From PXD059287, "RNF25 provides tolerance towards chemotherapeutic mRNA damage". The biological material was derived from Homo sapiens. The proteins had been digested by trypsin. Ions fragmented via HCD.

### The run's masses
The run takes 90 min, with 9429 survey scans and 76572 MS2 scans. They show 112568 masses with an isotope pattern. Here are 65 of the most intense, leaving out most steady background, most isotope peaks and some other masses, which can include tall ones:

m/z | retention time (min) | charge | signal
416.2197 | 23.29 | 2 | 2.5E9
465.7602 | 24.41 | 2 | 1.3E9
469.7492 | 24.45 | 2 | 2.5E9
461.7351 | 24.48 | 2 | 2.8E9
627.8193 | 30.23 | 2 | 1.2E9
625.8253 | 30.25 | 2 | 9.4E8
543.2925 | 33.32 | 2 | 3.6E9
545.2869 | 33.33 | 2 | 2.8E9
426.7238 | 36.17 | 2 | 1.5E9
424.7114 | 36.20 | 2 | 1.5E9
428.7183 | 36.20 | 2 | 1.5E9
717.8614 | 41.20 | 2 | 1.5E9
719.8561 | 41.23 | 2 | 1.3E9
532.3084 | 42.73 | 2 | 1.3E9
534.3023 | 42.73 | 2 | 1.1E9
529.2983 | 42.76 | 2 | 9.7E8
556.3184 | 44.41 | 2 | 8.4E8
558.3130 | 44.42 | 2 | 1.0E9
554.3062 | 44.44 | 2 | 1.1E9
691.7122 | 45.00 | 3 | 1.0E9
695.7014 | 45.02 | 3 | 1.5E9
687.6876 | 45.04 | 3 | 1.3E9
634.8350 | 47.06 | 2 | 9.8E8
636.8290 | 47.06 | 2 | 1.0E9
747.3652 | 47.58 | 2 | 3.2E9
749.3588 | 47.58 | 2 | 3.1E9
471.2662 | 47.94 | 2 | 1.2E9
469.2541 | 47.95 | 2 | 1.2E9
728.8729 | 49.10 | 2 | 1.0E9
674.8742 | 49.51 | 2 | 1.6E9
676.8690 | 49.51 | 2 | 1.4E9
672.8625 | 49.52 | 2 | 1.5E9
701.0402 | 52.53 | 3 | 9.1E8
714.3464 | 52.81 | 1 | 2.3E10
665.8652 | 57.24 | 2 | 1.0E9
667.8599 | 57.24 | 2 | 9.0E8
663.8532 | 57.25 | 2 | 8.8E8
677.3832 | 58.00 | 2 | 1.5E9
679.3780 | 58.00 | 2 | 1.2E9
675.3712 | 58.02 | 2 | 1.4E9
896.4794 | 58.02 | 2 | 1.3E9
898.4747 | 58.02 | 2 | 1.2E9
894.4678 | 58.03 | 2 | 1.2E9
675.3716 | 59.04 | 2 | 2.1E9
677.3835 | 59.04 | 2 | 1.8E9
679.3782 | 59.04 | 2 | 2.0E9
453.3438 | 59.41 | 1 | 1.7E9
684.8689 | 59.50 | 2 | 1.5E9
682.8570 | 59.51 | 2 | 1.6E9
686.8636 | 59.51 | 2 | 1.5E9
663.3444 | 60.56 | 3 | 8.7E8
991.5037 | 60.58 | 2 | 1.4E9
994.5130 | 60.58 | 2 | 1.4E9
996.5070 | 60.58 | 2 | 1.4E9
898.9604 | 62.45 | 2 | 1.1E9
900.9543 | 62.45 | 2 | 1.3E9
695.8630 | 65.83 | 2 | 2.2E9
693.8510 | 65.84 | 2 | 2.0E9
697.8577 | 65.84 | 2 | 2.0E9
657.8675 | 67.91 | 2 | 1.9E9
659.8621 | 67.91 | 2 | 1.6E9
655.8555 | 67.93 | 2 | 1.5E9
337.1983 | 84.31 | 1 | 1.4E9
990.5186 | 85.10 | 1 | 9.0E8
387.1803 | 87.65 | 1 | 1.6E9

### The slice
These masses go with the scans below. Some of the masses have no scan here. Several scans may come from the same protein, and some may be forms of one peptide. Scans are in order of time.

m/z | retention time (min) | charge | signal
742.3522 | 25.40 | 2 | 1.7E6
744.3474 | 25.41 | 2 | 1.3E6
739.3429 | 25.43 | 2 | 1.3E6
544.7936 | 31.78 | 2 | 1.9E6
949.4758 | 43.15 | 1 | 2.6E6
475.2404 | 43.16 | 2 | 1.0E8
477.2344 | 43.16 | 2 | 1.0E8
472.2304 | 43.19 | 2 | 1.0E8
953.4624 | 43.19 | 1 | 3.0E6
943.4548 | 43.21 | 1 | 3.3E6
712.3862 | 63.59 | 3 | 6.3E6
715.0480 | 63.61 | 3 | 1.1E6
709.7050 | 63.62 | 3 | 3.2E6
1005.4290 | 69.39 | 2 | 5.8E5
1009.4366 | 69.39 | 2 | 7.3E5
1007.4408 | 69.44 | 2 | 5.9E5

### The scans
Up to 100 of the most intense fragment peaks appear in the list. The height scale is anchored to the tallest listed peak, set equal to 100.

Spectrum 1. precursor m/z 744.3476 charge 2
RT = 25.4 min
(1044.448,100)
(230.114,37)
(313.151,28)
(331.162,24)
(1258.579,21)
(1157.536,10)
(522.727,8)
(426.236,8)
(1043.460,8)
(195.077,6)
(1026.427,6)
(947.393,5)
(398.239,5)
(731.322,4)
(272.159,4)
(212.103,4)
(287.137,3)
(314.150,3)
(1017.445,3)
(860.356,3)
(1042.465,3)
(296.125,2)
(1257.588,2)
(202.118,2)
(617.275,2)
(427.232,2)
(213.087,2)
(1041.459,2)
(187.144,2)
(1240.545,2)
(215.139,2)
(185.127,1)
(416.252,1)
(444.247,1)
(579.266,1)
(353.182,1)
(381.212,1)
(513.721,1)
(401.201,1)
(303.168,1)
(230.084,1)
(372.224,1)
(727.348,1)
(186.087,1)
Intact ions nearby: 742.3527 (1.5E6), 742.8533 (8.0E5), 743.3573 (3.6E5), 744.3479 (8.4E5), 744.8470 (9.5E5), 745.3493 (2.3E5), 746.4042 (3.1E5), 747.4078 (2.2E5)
Fragment matches: y1 (185.127), y2 (272.159), y3 (401.201), y5 (617.275), y6 (731.322), y7 (860.356), y8 (947.393), y9 (1044.448), y9²⁺ (522.727), y10 (1157.536), y10²⁺ (579.266), y11 (1258.579), b2 (230.114), b3 (331.162), b4 (444.247), y9-H2O (1026.427), y9-H2O²⁺ (513.721), b2-H2O (212.103), b2-NH3 (213.087), b3-H2O (313.151), b4-H2O (426.236), a2 (202.118), a3 (303.168), a4 (416.252), int TL-CO (187.144), int TL (215.139)
Peptide: TQTLPSENSEESR[Label:13C(6)15N(4)]
Confidence: confident, 99%

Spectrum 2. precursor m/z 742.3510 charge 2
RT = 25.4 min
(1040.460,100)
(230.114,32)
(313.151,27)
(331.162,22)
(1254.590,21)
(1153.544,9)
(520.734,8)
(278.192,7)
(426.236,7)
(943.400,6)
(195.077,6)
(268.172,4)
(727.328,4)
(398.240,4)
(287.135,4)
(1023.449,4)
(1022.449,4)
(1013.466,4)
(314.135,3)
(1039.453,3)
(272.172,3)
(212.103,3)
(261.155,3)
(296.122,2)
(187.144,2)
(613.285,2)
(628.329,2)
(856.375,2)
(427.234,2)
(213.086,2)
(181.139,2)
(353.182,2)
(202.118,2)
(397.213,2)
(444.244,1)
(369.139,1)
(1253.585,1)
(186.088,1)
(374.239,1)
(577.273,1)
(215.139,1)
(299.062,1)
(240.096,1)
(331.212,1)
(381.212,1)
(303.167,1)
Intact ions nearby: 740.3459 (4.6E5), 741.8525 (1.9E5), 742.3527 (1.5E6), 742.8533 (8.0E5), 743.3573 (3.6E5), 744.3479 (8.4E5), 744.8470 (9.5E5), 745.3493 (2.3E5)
Against scan 1, this peptide measures about 3.99 Da lighter. Recurring here: that scan's b2, b3 and b4. Moved by the same mass: that scan's y1 to 181.139, y2 to 268.172, y3 to 397.213, y5 to 613.285, y6 to 727.328.
Fragment matches: y1 (181.139), y2 (268.172), y3 (397.213), y5 (613.285), y6 (727.328), y7 (856.375), y8 (943.400), y9 (1040.460), y9²⁺ (520.734), y10 (1153.544), y10²⁺ (577.273), y11 (1254.590), b2 (230.114), b3 (331.162), b4 (444.244), b6 (628.329), y9-H2O (1022.449), b2-H2O (212.103), b2-NH3 (213.086), b3-H2O (313.151), b3-NH3 (314.135), b4-H2O (426.236), a2 (202.118), a3 (303.167), int TL-CO (187.144), int TL (215.139), y9-H2O M+1 (1023.449)
Peptide: TQTLPSENSEESR[Label:13C(6)]
Confidence: confident, 99%

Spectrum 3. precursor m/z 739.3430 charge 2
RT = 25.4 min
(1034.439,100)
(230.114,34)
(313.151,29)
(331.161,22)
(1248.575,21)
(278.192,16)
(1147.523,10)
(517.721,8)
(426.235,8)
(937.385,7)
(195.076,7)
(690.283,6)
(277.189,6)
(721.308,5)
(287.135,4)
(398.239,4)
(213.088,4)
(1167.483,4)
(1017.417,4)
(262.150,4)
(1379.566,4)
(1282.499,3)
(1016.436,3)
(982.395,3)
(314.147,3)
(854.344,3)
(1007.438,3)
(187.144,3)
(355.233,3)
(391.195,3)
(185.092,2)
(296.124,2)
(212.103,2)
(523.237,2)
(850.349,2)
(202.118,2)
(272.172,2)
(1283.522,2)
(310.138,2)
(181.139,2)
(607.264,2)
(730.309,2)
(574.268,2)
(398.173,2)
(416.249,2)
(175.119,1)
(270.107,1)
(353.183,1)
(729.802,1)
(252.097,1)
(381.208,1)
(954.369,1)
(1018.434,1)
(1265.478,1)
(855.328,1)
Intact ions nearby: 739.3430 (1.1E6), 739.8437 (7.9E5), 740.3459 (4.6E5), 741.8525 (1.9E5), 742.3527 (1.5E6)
Compared with scan 2, the neutral mass is about 6.02 Da lighter. Shared peaks include scan 2's b2 and b3. Moved by the same mass: that scan's y1 to 175.119, y2 to 262.150, y3 to 391.195, y5 to 607.264, y6 to 721.308.
Fragment matches: y1 (175.119), y2 (262.150), y3 (391.195), y5 (607.264), y6 (721.308), y7 (850.349), y8 (937.385), y9 (1034.439), y9²⁺ (517.721), y10 (1147.523), y10²⁺ (574.268), y11 (1248.575), b2 (230.114), b3 (331.161), y9-H2O (1016.436), y9-NH3 (1017.417), b2-H2O (212.103), b2-NH3 (213.088), b3-H2O (313.151), b4-H2O (426.235), a2 (202.118), int PS (185.092)
Peptide: TQTLPSENSEESR
Confidence: confident, 99%

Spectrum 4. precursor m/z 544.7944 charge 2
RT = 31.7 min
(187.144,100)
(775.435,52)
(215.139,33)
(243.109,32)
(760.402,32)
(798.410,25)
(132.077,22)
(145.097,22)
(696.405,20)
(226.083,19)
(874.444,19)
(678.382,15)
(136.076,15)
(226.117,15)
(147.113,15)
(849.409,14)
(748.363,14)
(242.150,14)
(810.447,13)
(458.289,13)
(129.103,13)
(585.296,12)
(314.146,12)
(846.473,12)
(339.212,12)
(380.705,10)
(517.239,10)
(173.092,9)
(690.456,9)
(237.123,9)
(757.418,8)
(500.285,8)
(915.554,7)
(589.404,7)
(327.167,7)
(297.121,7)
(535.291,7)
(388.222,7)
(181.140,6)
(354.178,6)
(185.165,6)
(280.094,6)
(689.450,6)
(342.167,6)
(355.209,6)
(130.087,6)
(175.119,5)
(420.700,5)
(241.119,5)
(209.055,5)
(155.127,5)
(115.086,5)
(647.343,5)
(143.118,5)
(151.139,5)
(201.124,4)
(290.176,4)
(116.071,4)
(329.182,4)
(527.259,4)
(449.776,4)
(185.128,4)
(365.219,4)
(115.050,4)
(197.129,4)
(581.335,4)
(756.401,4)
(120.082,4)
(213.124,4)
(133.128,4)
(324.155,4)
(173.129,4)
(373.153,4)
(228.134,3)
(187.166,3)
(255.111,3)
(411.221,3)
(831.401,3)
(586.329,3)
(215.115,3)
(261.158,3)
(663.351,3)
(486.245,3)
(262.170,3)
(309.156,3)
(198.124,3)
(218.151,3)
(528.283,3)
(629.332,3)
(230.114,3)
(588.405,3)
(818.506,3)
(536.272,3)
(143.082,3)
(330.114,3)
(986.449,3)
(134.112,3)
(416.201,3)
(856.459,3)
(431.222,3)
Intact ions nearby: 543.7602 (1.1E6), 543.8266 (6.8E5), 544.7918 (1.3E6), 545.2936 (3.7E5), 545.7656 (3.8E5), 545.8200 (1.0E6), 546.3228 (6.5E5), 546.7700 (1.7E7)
Fragment matches: y1 (147.113), y3 (411.221), y5 (581.335), y6 (678.382), y7 (775.435), y7²⁺ (388.222), y8 (846.473), b2 (243.109), b3 (314.146), y1-H2O (129.103), y1-NH3 (130.087), y7-H2O (757.418), b2-NH3 (226.083), b3-NH3 (297.121), a2 (215.115), parent-NH3²⁺ (536.272), int PPGL (365.219), int PPGLY (528.283), int PPGLYT (629.332), Y immonium (136.076)
Peptide: NQAPPGLYTK
Confidence: probable, 85%

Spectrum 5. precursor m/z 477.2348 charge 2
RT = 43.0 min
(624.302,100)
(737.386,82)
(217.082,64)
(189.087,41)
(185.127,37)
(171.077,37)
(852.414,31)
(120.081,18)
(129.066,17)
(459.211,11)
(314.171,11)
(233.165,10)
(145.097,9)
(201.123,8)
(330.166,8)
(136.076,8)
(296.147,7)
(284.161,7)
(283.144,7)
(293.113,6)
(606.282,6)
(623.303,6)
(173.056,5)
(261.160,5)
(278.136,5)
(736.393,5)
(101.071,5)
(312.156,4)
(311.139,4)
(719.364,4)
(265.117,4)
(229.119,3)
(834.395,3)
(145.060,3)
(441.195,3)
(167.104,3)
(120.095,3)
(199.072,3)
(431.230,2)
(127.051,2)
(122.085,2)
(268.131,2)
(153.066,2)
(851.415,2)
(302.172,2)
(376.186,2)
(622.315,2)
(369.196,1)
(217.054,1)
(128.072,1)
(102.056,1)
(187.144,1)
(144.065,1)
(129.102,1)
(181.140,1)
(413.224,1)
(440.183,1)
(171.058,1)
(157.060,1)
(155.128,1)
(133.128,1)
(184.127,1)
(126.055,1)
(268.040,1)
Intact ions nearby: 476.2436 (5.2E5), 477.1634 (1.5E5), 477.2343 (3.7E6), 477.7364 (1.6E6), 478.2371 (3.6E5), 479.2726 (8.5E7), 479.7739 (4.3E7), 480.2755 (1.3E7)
Fragment matches: y1 (185.127), y2 (314.171), y4 (624.302), y5 (737.386), y5²⁺ (369.196), y6 (852.414), b2 (217.082), b3 (330.166), y6-H2O (834.395), b2-H2O (199.072), b3-H2O (312.156), a2 (189.087), a3 (302.172), int DL-CO (201.123), int DL (229.119), int LF-CO (233.165), int LF (261.160), int YE-CO (265.117), int FY-CO (283.144), int YE (293.113), int FY (311.139), int DLF (376.186), int FYE (440.183), E immonium (102.056), F immonium (120.081), Y immonium (136.076)
Peptide: TDLFYER[Label:13C(6)15N(4)]
Confidence: confident, 98%

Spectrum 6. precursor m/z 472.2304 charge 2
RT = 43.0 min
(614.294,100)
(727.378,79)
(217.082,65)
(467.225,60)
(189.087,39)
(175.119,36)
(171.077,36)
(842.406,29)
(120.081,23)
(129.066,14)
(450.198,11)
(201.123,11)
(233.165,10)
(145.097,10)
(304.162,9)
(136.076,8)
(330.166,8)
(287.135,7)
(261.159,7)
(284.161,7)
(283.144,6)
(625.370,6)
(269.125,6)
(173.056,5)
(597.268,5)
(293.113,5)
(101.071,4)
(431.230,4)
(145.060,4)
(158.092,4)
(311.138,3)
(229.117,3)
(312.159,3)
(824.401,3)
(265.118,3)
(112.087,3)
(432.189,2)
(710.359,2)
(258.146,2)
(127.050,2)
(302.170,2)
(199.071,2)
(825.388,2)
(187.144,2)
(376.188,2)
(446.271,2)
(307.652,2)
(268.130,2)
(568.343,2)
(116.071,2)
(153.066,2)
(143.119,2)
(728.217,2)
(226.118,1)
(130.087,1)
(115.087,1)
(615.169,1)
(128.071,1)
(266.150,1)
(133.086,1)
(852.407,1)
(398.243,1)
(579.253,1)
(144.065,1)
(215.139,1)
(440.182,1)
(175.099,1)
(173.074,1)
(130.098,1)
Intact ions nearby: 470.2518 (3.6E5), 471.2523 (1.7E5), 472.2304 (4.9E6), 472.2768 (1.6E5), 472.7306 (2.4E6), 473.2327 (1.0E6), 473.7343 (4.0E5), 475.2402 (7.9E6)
Relative to scan 5, this peptide measures about 10.01 Da lighter. The peaks in common include scan 5's b2 and b3. Moved by the same mass: scan 5's y1 to 175.119, y2 to 304.162, y4 to 614.294, y5 to 727.378, y6 to 842.406.
Fragment matches: y1 (175.119), y2 (304.162), y3 (467.225), y4 (614.294), y4²⁺ (307.652), y5 (727.378), y6 (842.406), b2 (217.082), b3 (330.166), y1-NH3 (158.092), y2-NH3 (287.135), y3-NH3 (450.198), y4-NH3 (597.268), y6-H2O (824.401), b2-H2O (199.071), b3-H2O (312.159), a2 (189.087), a3 (302.170), int DL-CO (201.123), int DL (229.117), int LF-CO (233.165), int LF (261.159), int YE-CO (265.118), int FY-CO (283.144), int YE (293.113), int FY (311.138), int DLF (376.188), int FYE (440.182), R-NH3 immonium (112.087), F immonium (120.081), Y immonium (136.076)
Peptide: TDLFYER
Confidence: confident, 99%

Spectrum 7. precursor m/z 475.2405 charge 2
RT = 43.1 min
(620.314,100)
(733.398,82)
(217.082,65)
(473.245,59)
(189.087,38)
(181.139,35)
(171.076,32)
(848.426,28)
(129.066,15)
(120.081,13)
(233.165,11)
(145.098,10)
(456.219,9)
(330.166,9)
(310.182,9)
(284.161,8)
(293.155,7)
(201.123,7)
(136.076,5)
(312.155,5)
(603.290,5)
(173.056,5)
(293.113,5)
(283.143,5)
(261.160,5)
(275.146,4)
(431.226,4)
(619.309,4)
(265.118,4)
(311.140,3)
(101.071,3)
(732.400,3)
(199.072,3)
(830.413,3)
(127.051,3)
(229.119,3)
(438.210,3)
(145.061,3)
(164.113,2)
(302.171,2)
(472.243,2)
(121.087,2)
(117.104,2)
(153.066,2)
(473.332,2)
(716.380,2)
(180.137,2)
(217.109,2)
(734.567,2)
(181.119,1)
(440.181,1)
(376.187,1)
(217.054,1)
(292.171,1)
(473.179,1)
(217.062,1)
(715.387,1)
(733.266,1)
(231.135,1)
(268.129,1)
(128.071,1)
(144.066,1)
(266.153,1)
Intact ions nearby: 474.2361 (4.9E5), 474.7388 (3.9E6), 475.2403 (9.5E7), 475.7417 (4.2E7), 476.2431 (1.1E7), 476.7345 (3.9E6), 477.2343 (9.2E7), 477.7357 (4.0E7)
Against scan 6, this peptide measures about 6.02 Da heavier. Shared peaks include that scan's b2 and b3. Shifted by that mass: scan 6's y1 to 181.139, y2 to 310.182, y3 to 473.245, y4 to 620.314, y5 to 733.398.
Fragment matches: y1 (181.139), y2 (310.182), y3 (473.245), y4 (620.314), y5 (733.398), y6 (848.426), b2 (217.082), b3 (330.166), y1-NH3 (164.113), y2-H2O (292.171), y2-NH3 (293.155), y3-NH3 (456.219), y4-NH3 (603.290), y5-H2O (715.387), y6-H2O (830.413), b2-H2O (199.072), b3-H2O (312.155), a2 (189.087), a3 (302.171), int DL-CO (201.123), int DL (229.119), int LF-CO (233.165), int LF (261.160), int YE-CO (265.118), int FY-CO (283.143), int YE (293.113), int FY (311.140), int DLF (376.187), int FYE (440.181), F immonium (120.081), Y immonium (136.076)
Peptide: TDLFYER[Label:13C(6)]
Confidence: confident, 99%

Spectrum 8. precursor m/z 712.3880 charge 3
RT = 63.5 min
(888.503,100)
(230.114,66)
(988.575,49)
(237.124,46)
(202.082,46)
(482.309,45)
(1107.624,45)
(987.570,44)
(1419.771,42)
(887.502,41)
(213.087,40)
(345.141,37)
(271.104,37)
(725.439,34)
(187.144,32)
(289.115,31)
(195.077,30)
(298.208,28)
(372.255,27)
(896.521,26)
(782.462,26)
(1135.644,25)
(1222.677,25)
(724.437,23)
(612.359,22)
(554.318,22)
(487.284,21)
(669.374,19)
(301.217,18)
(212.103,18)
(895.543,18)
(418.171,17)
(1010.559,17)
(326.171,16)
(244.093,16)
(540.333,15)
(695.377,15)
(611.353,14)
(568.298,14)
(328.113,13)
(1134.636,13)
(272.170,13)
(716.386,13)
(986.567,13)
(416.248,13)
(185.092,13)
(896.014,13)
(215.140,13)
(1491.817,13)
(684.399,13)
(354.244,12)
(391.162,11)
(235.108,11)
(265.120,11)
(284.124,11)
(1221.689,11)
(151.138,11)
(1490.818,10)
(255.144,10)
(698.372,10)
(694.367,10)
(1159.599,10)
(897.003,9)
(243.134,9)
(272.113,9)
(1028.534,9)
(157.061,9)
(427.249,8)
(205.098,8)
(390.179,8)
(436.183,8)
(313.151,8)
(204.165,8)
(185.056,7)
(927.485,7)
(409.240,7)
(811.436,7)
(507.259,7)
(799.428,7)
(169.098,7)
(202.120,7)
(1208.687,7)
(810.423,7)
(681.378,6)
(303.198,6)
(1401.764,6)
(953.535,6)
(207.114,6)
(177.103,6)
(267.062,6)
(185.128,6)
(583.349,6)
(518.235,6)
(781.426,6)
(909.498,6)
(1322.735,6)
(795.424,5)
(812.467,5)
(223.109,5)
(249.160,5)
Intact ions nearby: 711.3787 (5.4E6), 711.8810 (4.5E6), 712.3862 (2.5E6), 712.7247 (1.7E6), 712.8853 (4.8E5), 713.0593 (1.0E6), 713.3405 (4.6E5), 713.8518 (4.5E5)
Fragment matches: y1 (151.138), y2 (298.208), y3 (427.249), y4 (540.333), y5 (669.374), y6 (782.462), y7 (895.543), y8 (1010.559), y9 (1107.624), y9²⁺ (554.318), y10 (1208.687), y11 (1322.735), y12 (1419.771), y13 (1490.818), y16²⁺ (896.014), y17²⁺ (953.535), b2 (230.114), b3 (345.141), b7 (716.386), b9 (927.485), b10 (1028.534), y3-H2O (409.240), y12-H2O (1401.764), y16-NH3²⁺ (887.502), b2-H2O (212.103), b2-NH3 (213.087), b3-NH3 (328.113), b7-H2O (698.372), b8-H2O (795.424), a2 (202.120), int DPA (284.124), int PAK[Label:2H(4)] (301.217), int PNT (313.151), int PDI (326.171), int PAK[Label:2H(4)]A (372.255), int DPAK[Label:2H(4)] (416.248), int PDILE (568.298), int PAK[Label:2H(4)]APN (583.349), y16²⁺ M+1 (896.521), y13 M+1 (1491.817)
Peptide: TQDPAK[Label:2H(4)]APNTPDILEIEFK[Label:2H(4)]
Confidence: confident, 99%

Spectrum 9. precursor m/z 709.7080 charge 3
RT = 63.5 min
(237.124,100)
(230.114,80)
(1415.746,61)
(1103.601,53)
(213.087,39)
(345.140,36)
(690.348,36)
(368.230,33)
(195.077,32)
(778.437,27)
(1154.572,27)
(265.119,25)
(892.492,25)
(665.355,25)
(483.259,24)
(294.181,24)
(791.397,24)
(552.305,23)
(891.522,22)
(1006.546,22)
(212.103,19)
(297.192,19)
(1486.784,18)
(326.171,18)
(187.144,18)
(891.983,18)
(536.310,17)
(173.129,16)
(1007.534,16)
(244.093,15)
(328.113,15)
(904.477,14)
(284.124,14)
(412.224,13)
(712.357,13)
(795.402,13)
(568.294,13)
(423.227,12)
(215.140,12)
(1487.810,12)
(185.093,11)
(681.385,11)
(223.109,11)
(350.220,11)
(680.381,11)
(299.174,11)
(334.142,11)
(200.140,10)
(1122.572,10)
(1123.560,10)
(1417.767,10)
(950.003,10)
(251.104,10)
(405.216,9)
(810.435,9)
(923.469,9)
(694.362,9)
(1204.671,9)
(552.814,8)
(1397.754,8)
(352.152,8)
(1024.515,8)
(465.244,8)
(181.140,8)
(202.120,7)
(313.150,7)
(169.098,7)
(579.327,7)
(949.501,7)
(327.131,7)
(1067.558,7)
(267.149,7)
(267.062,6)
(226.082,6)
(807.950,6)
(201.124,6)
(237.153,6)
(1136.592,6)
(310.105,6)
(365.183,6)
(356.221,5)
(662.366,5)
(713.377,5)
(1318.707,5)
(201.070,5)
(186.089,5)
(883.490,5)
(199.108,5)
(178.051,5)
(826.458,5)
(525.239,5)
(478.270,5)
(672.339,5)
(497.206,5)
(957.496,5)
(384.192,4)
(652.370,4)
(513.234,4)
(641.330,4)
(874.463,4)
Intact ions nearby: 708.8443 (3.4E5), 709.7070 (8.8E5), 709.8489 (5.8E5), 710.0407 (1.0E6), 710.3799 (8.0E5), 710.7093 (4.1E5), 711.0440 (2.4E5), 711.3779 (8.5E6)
Against scan 8, this peptide measures about 8.04 Da lighter. Shared peaks include scan 8's b2 and b3. Shifted by that mass, divided by the ion's charge: that scan's y16²⁺ to 891.983, y17²⁺ to 949.501.
Fragment matches: y2 (294.181), y3 (423.227), y4 (536.310), y5 (665.355), y6 (778.437), y7 (891.522), y8 (1006.546), y9 (1103.601), y9²⁺ (552.305), y11 (1318.707), y12 (1415.746), y13 (1486.784), y14²⁺ (807.950), y16²⁺ (891.983), y17²⁺ (949.501), b2 (230.114), b3 (345.140), b5 (513.234), b6 (641.330), b7 (712.357), b8²⁺ (405.216), b9 (923.469), b10 (1024.515), y12-H2O (1397.754), y16-NH3²⁺ (883.490), b2-H2O (212.103), b2-NH3 (213.087), b3-H2O (327.131), b3-NH3 (328.113), b7-H2O (694.362), b8-H2O (791.397), a2 (202.120), int PA (169.098), int TP (199.108), int AK (200.140), int QD (244.093), int DPA (284.124), int PAK (297.192), int PNT (313.150), int PDI (326.171), int ILE (356.221), int PAKA (368.230), int APNT (384.192), int DPAK (412.224), int PAKAPN (579.327), int PDILEI (681.385), y16²⁺ M+1 (892.492), y17²⁺ M+1 (950.003)
Peptide: TQDPAKAPNTPDILEIEFK
Confidence: confident, 99%

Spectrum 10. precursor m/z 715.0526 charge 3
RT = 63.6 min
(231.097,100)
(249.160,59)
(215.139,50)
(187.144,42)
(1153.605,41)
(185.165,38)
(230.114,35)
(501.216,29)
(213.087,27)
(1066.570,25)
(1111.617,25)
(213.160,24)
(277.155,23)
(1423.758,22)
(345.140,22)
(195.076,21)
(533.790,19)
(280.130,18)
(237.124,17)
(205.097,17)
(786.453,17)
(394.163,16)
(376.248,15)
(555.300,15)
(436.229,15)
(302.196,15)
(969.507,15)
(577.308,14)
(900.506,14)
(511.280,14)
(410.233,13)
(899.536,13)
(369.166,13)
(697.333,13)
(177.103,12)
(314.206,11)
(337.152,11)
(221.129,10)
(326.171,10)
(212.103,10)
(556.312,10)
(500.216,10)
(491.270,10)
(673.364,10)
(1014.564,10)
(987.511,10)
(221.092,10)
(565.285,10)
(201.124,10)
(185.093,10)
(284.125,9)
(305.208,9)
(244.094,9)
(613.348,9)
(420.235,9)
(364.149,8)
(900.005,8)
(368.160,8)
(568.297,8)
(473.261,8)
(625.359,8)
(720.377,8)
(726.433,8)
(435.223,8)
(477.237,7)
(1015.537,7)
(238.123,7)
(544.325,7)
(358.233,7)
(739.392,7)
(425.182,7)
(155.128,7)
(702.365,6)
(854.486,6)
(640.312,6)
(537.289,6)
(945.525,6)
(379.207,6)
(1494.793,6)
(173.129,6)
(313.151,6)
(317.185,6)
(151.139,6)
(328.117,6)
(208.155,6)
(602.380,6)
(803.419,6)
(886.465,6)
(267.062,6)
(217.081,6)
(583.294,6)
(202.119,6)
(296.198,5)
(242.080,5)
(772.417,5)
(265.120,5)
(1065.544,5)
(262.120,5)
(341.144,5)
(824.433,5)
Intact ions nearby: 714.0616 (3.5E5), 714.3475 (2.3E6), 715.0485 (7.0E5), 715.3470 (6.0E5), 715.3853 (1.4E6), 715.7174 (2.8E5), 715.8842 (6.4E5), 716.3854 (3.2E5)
Compared with scan 9, this peptide measures about 16.03 Da heavier. The peaks in common include that scan's b2 and b3. Shifted by that mass, divided by the ion's charge: scan 9's y16²⁺ to 900.005.
Fragment matches: y1 (155.128), y2 (302.196), y4 (544.325), y5 (673.364), y6 (786.453), y7 (899.536), y8 (1014.564), y9 (1111.617), y9²⁺ (556.312), y12 (1423.758), y13 (1494.793), y16²⁺ (900.005), b2 (230.114), b3 (345.140), b7 (720.377), b11²⁺ (565.285), y13-NH3²⁺ (739.392), b2-H2O (212.103), b2-NH3 (213.087), b3-NH3 (328.117), b7-H2O (702.365), a2 (202.119), int DPA (284.125), int PAK[Label:13C(6)15N(2)] (305.208), int PNT (313.151), int PDI (326.171), int QDP (341.144), int DPAK[Label:13C(6)15N(2)] (420.235), int PDILE (568.297), y16²⁺ M+1 (900.506)
Peptide: TQDPAK[Label:13C(6)15N(2)]APNTPDILEIEFK[Label:13C(6)15N(2)]
Confidence: probable, 90%

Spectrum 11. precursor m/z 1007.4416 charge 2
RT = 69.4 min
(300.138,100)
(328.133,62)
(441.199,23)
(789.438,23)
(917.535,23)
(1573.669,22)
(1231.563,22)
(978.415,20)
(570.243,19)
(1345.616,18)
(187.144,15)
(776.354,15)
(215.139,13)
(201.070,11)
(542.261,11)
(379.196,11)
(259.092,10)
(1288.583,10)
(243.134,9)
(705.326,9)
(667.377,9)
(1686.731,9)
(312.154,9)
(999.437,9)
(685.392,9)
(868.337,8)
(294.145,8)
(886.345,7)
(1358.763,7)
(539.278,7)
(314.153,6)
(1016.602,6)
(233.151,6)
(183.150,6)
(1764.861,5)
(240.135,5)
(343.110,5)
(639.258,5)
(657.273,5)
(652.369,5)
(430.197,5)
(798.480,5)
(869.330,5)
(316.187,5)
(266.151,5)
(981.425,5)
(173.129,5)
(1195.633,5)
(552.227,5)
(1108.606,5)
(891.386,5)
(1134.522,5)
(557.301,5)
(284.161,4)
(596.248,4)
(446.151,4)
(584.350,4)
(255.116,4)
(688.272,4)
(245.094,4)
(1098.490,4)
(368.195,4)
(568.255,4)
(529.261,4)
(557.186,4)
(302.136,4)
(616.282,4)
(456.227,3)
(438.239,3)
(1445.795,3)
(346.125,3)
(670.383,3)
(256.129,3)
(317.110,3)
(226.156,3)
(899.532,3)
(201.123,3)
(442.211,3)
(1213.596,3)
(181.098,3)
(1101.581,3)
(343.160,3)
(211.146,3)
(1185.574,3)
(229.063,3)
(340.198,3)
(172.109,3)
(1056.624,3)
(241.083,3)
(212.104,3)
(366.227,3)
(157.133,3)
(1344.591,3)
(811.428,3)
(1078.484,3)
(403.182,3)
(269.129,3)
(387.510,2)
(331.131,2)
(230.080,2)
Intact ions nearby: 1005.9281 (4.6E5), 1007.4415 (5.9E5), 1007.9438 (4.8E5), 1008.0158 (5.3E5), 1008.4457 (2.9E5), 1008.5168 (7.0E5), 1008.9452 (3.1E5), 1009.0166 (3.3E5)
Fragment matches: y2 (379.196), y3 (542.261), y4 (705.326), y5 (776.354), y6 (891.386), y7 (978.415), y9 (1134.522), y10 (1231.563), y10²⁺ (616.282), y11 (1288.583), y12 (1345.616), y13 (1573.669), y14 (1686.731), b2 (328.133), a1 (201.070), a2 (300.138), int GGP (212.104), int VSD (302.136), int C[+125.0477]GG (343.110)
Peptide: C[+125.0477]VIC[+125.0477]GGPGVSDAYYC[+125.0477]K[+4.0251]
Confidence: probable, 90%

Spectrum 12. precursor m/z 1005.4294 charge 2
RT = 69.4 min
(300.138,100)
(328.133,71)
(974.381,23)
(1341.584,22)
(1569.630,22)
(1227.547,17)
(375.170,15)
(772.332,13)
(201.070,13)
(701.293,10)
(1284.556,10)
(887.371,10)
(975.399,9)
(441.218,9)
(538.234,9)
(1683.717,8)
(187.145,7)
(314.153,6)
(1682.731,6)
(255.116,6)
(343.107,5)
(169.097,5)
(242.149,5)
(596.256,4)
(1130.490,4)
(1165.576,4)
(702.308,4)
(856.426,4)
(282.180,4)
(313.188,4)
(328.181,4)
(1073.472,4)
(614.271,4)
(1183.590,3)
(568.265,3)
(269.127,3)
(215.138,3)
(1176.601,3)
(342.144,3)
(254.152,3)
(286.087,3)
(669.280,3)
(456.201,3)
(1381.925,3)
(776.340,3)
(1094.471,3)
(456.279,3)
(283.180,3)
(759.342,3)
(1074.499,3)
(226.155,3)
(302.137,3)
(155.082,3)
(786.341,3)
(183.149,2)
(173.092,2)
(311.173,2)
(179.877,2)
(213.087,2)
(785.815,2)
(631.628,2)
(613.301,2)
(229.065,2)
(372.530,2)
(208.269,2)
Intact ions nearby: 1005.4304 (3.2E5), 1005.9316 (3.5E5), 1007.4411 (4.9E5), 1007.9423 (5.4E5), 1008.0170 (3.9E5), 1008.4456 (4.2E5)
Against scan 11, the neutral mass is about 4.02 Da lighter. The peaks in common include that scan's b2. Shifted by that mass: that scan's y2 to 375.170, y3 to 538.234, y4 to 701.293, y5 to 772.332, y6 to 887.371.
Fragment matches: y2 (375.170), y3 (538.234), y4 (701.293), y5 (772.332), y6 (887.371), y7 (974.381), y8 (1073.472), y9 (1130.490), y10 (1227.547), y10²⁺ (614.271), y11 (1284.556), y12 (1341.584), y13 (1569.630), y14 (1682.731), b2 (328.133), b3 (441.218), b4 (669.280), a1 (201.070), a2 (300.138), int GP (155.082), int PGV (254.152), int GGPG (269.127), int C[+125.0477]G (286.087), int VSD (302.137), int GPGV (311.173), int C[+125.0477]GG (343.107)
Peptide: C[+125.0477]VIC[+125.0477]GGPGVSDAYYC[+125.0477]K
Confidence: probable, 90%

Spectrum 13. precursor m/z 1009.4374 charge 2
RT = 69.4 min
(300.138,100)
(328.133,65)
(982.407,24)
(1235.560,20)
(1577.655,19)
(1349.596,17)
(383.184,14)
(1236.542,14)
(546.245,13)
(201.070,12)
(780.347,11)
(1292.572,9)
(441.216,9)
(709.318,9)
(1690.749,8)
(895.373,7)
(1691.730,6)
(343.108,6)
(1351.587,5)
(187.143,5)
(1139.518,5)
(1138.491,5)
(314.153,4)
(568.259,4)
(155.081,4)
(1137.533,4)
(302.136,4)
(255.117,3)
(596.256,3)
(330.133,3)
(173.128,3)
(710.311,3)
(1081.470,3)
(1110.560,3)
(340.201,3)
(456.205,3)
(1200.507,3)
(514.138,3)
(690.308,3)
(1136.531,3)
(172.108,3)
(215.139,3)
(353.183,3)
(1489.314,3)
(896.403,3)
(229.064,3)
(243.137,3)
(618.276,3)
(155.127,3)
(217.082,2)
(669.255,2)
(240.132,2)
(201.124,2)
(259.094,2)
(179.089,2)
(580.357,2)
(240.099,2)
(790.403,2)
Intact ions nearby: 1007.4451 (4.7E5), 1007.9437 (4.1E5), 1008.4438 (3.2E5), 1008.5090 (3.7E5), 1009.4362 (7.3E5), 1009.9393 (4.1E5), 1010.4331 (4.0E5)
Relative to scan 12, this peptide measures about 8.02 Da heavier. Recurring here: that scan's b2 and b3. Moved by the same mass: scan 12's y2 to 383.184, y3 to 546.245, y4 to 709.318, y5 to 780.347, y6 to 895.373.
Fragment matches: y1 (155.127), y2 (383.184), y3 (546.245), y4 (709.318), y5 (780.347), y6 (895.373), y7 (982.407), y8 (1081.470), y9 (1138.491), y10 (1235.560), y10²⁺ (618.276), y11 (1292.572), y12 (1349.596), y13 (1577.655), y14 (1690.749), b2 (328.133), b3 (441.216), a1 (201.070), a2 (300.138), int GP (155.081), int VSD (302.136), int C[+125.0477]GG (343.108)
Peptide: C[+125.0477]VIC[+125.0477]GGPGVSDAYYC[+125.0477]K[+8.0142]
Confidence: probable, 90%

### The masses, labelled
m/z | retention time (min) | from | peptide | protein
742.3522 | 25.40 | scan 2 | TQTLPSENSEESR[Label:13C(6)] | RIOX1
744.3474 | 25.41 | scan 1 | TQTLPSENSEESR[Label:13C(6)15N(4)] | RIOX1
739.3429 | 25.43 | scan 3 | TQTLPSENSEESR | RIOX1
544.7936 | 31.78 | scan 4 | NQAPPGLYTK | ASS1
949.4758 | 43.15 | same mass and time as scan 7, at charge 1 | TDLFYER[Label:13C(6)] | PHF5A
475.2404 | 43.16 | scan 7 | TDLFYER[Label:13C(6)] | PHF5A
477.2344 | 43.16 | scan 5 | TDLFYER[Label:13C(6)15N(4)] | PHF5A
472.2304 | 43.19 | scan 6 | TDLFYER | PHF5A
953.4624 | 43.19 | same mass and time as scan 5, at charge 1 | TDLFYER[Label:13C(6)15N(4)] | PHF5A
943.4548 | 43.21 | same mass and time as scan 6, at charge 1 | TDLFYER | PHF5A
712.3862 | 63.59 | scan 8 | TQDPAK[Label:2H(4)]APNTPDILEIEFK[Label:2H(4)] | ASS1
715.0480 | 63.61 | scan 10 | TQDPAK[Label:13C(6)15N(2)]APNTPDILEIEFK[Label:13C(6)15N(2)] | ASS1
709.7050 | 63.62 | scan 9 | TQDPAKAPNTPDILEIEFK | ASS1
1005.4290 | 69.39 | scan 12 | C[+125.0477]VIC[+125.0477]GGPGVSDAYYC[+125.0477]K | PHF5A
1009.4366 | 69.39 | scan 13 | C[+125.0477]VIC[+125.0477]GGPGVSDAYYC[+125.0477]K[+8.0142] | PHF5A
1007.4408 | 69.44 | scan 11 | C[+125.0477]VIC[+125.0477]GGPGVSDAYYC[+125.0477]K[+4.0251] | PHF5A

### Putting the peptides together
- Scans 4, 8, 9 and 10: 2 peptides of Argininosuccinate synthase (ASS1, P00966). These scans cover residues 200-228 of its 412 residues.
- Scans 5, 6, 7, 11, 12 and 13: 2 peptides of PHD finger-like domain-containing protein 5A (PHF5A, Q7RTV0). These scans cover residues 58-73 and 96-102 of its 110 residues.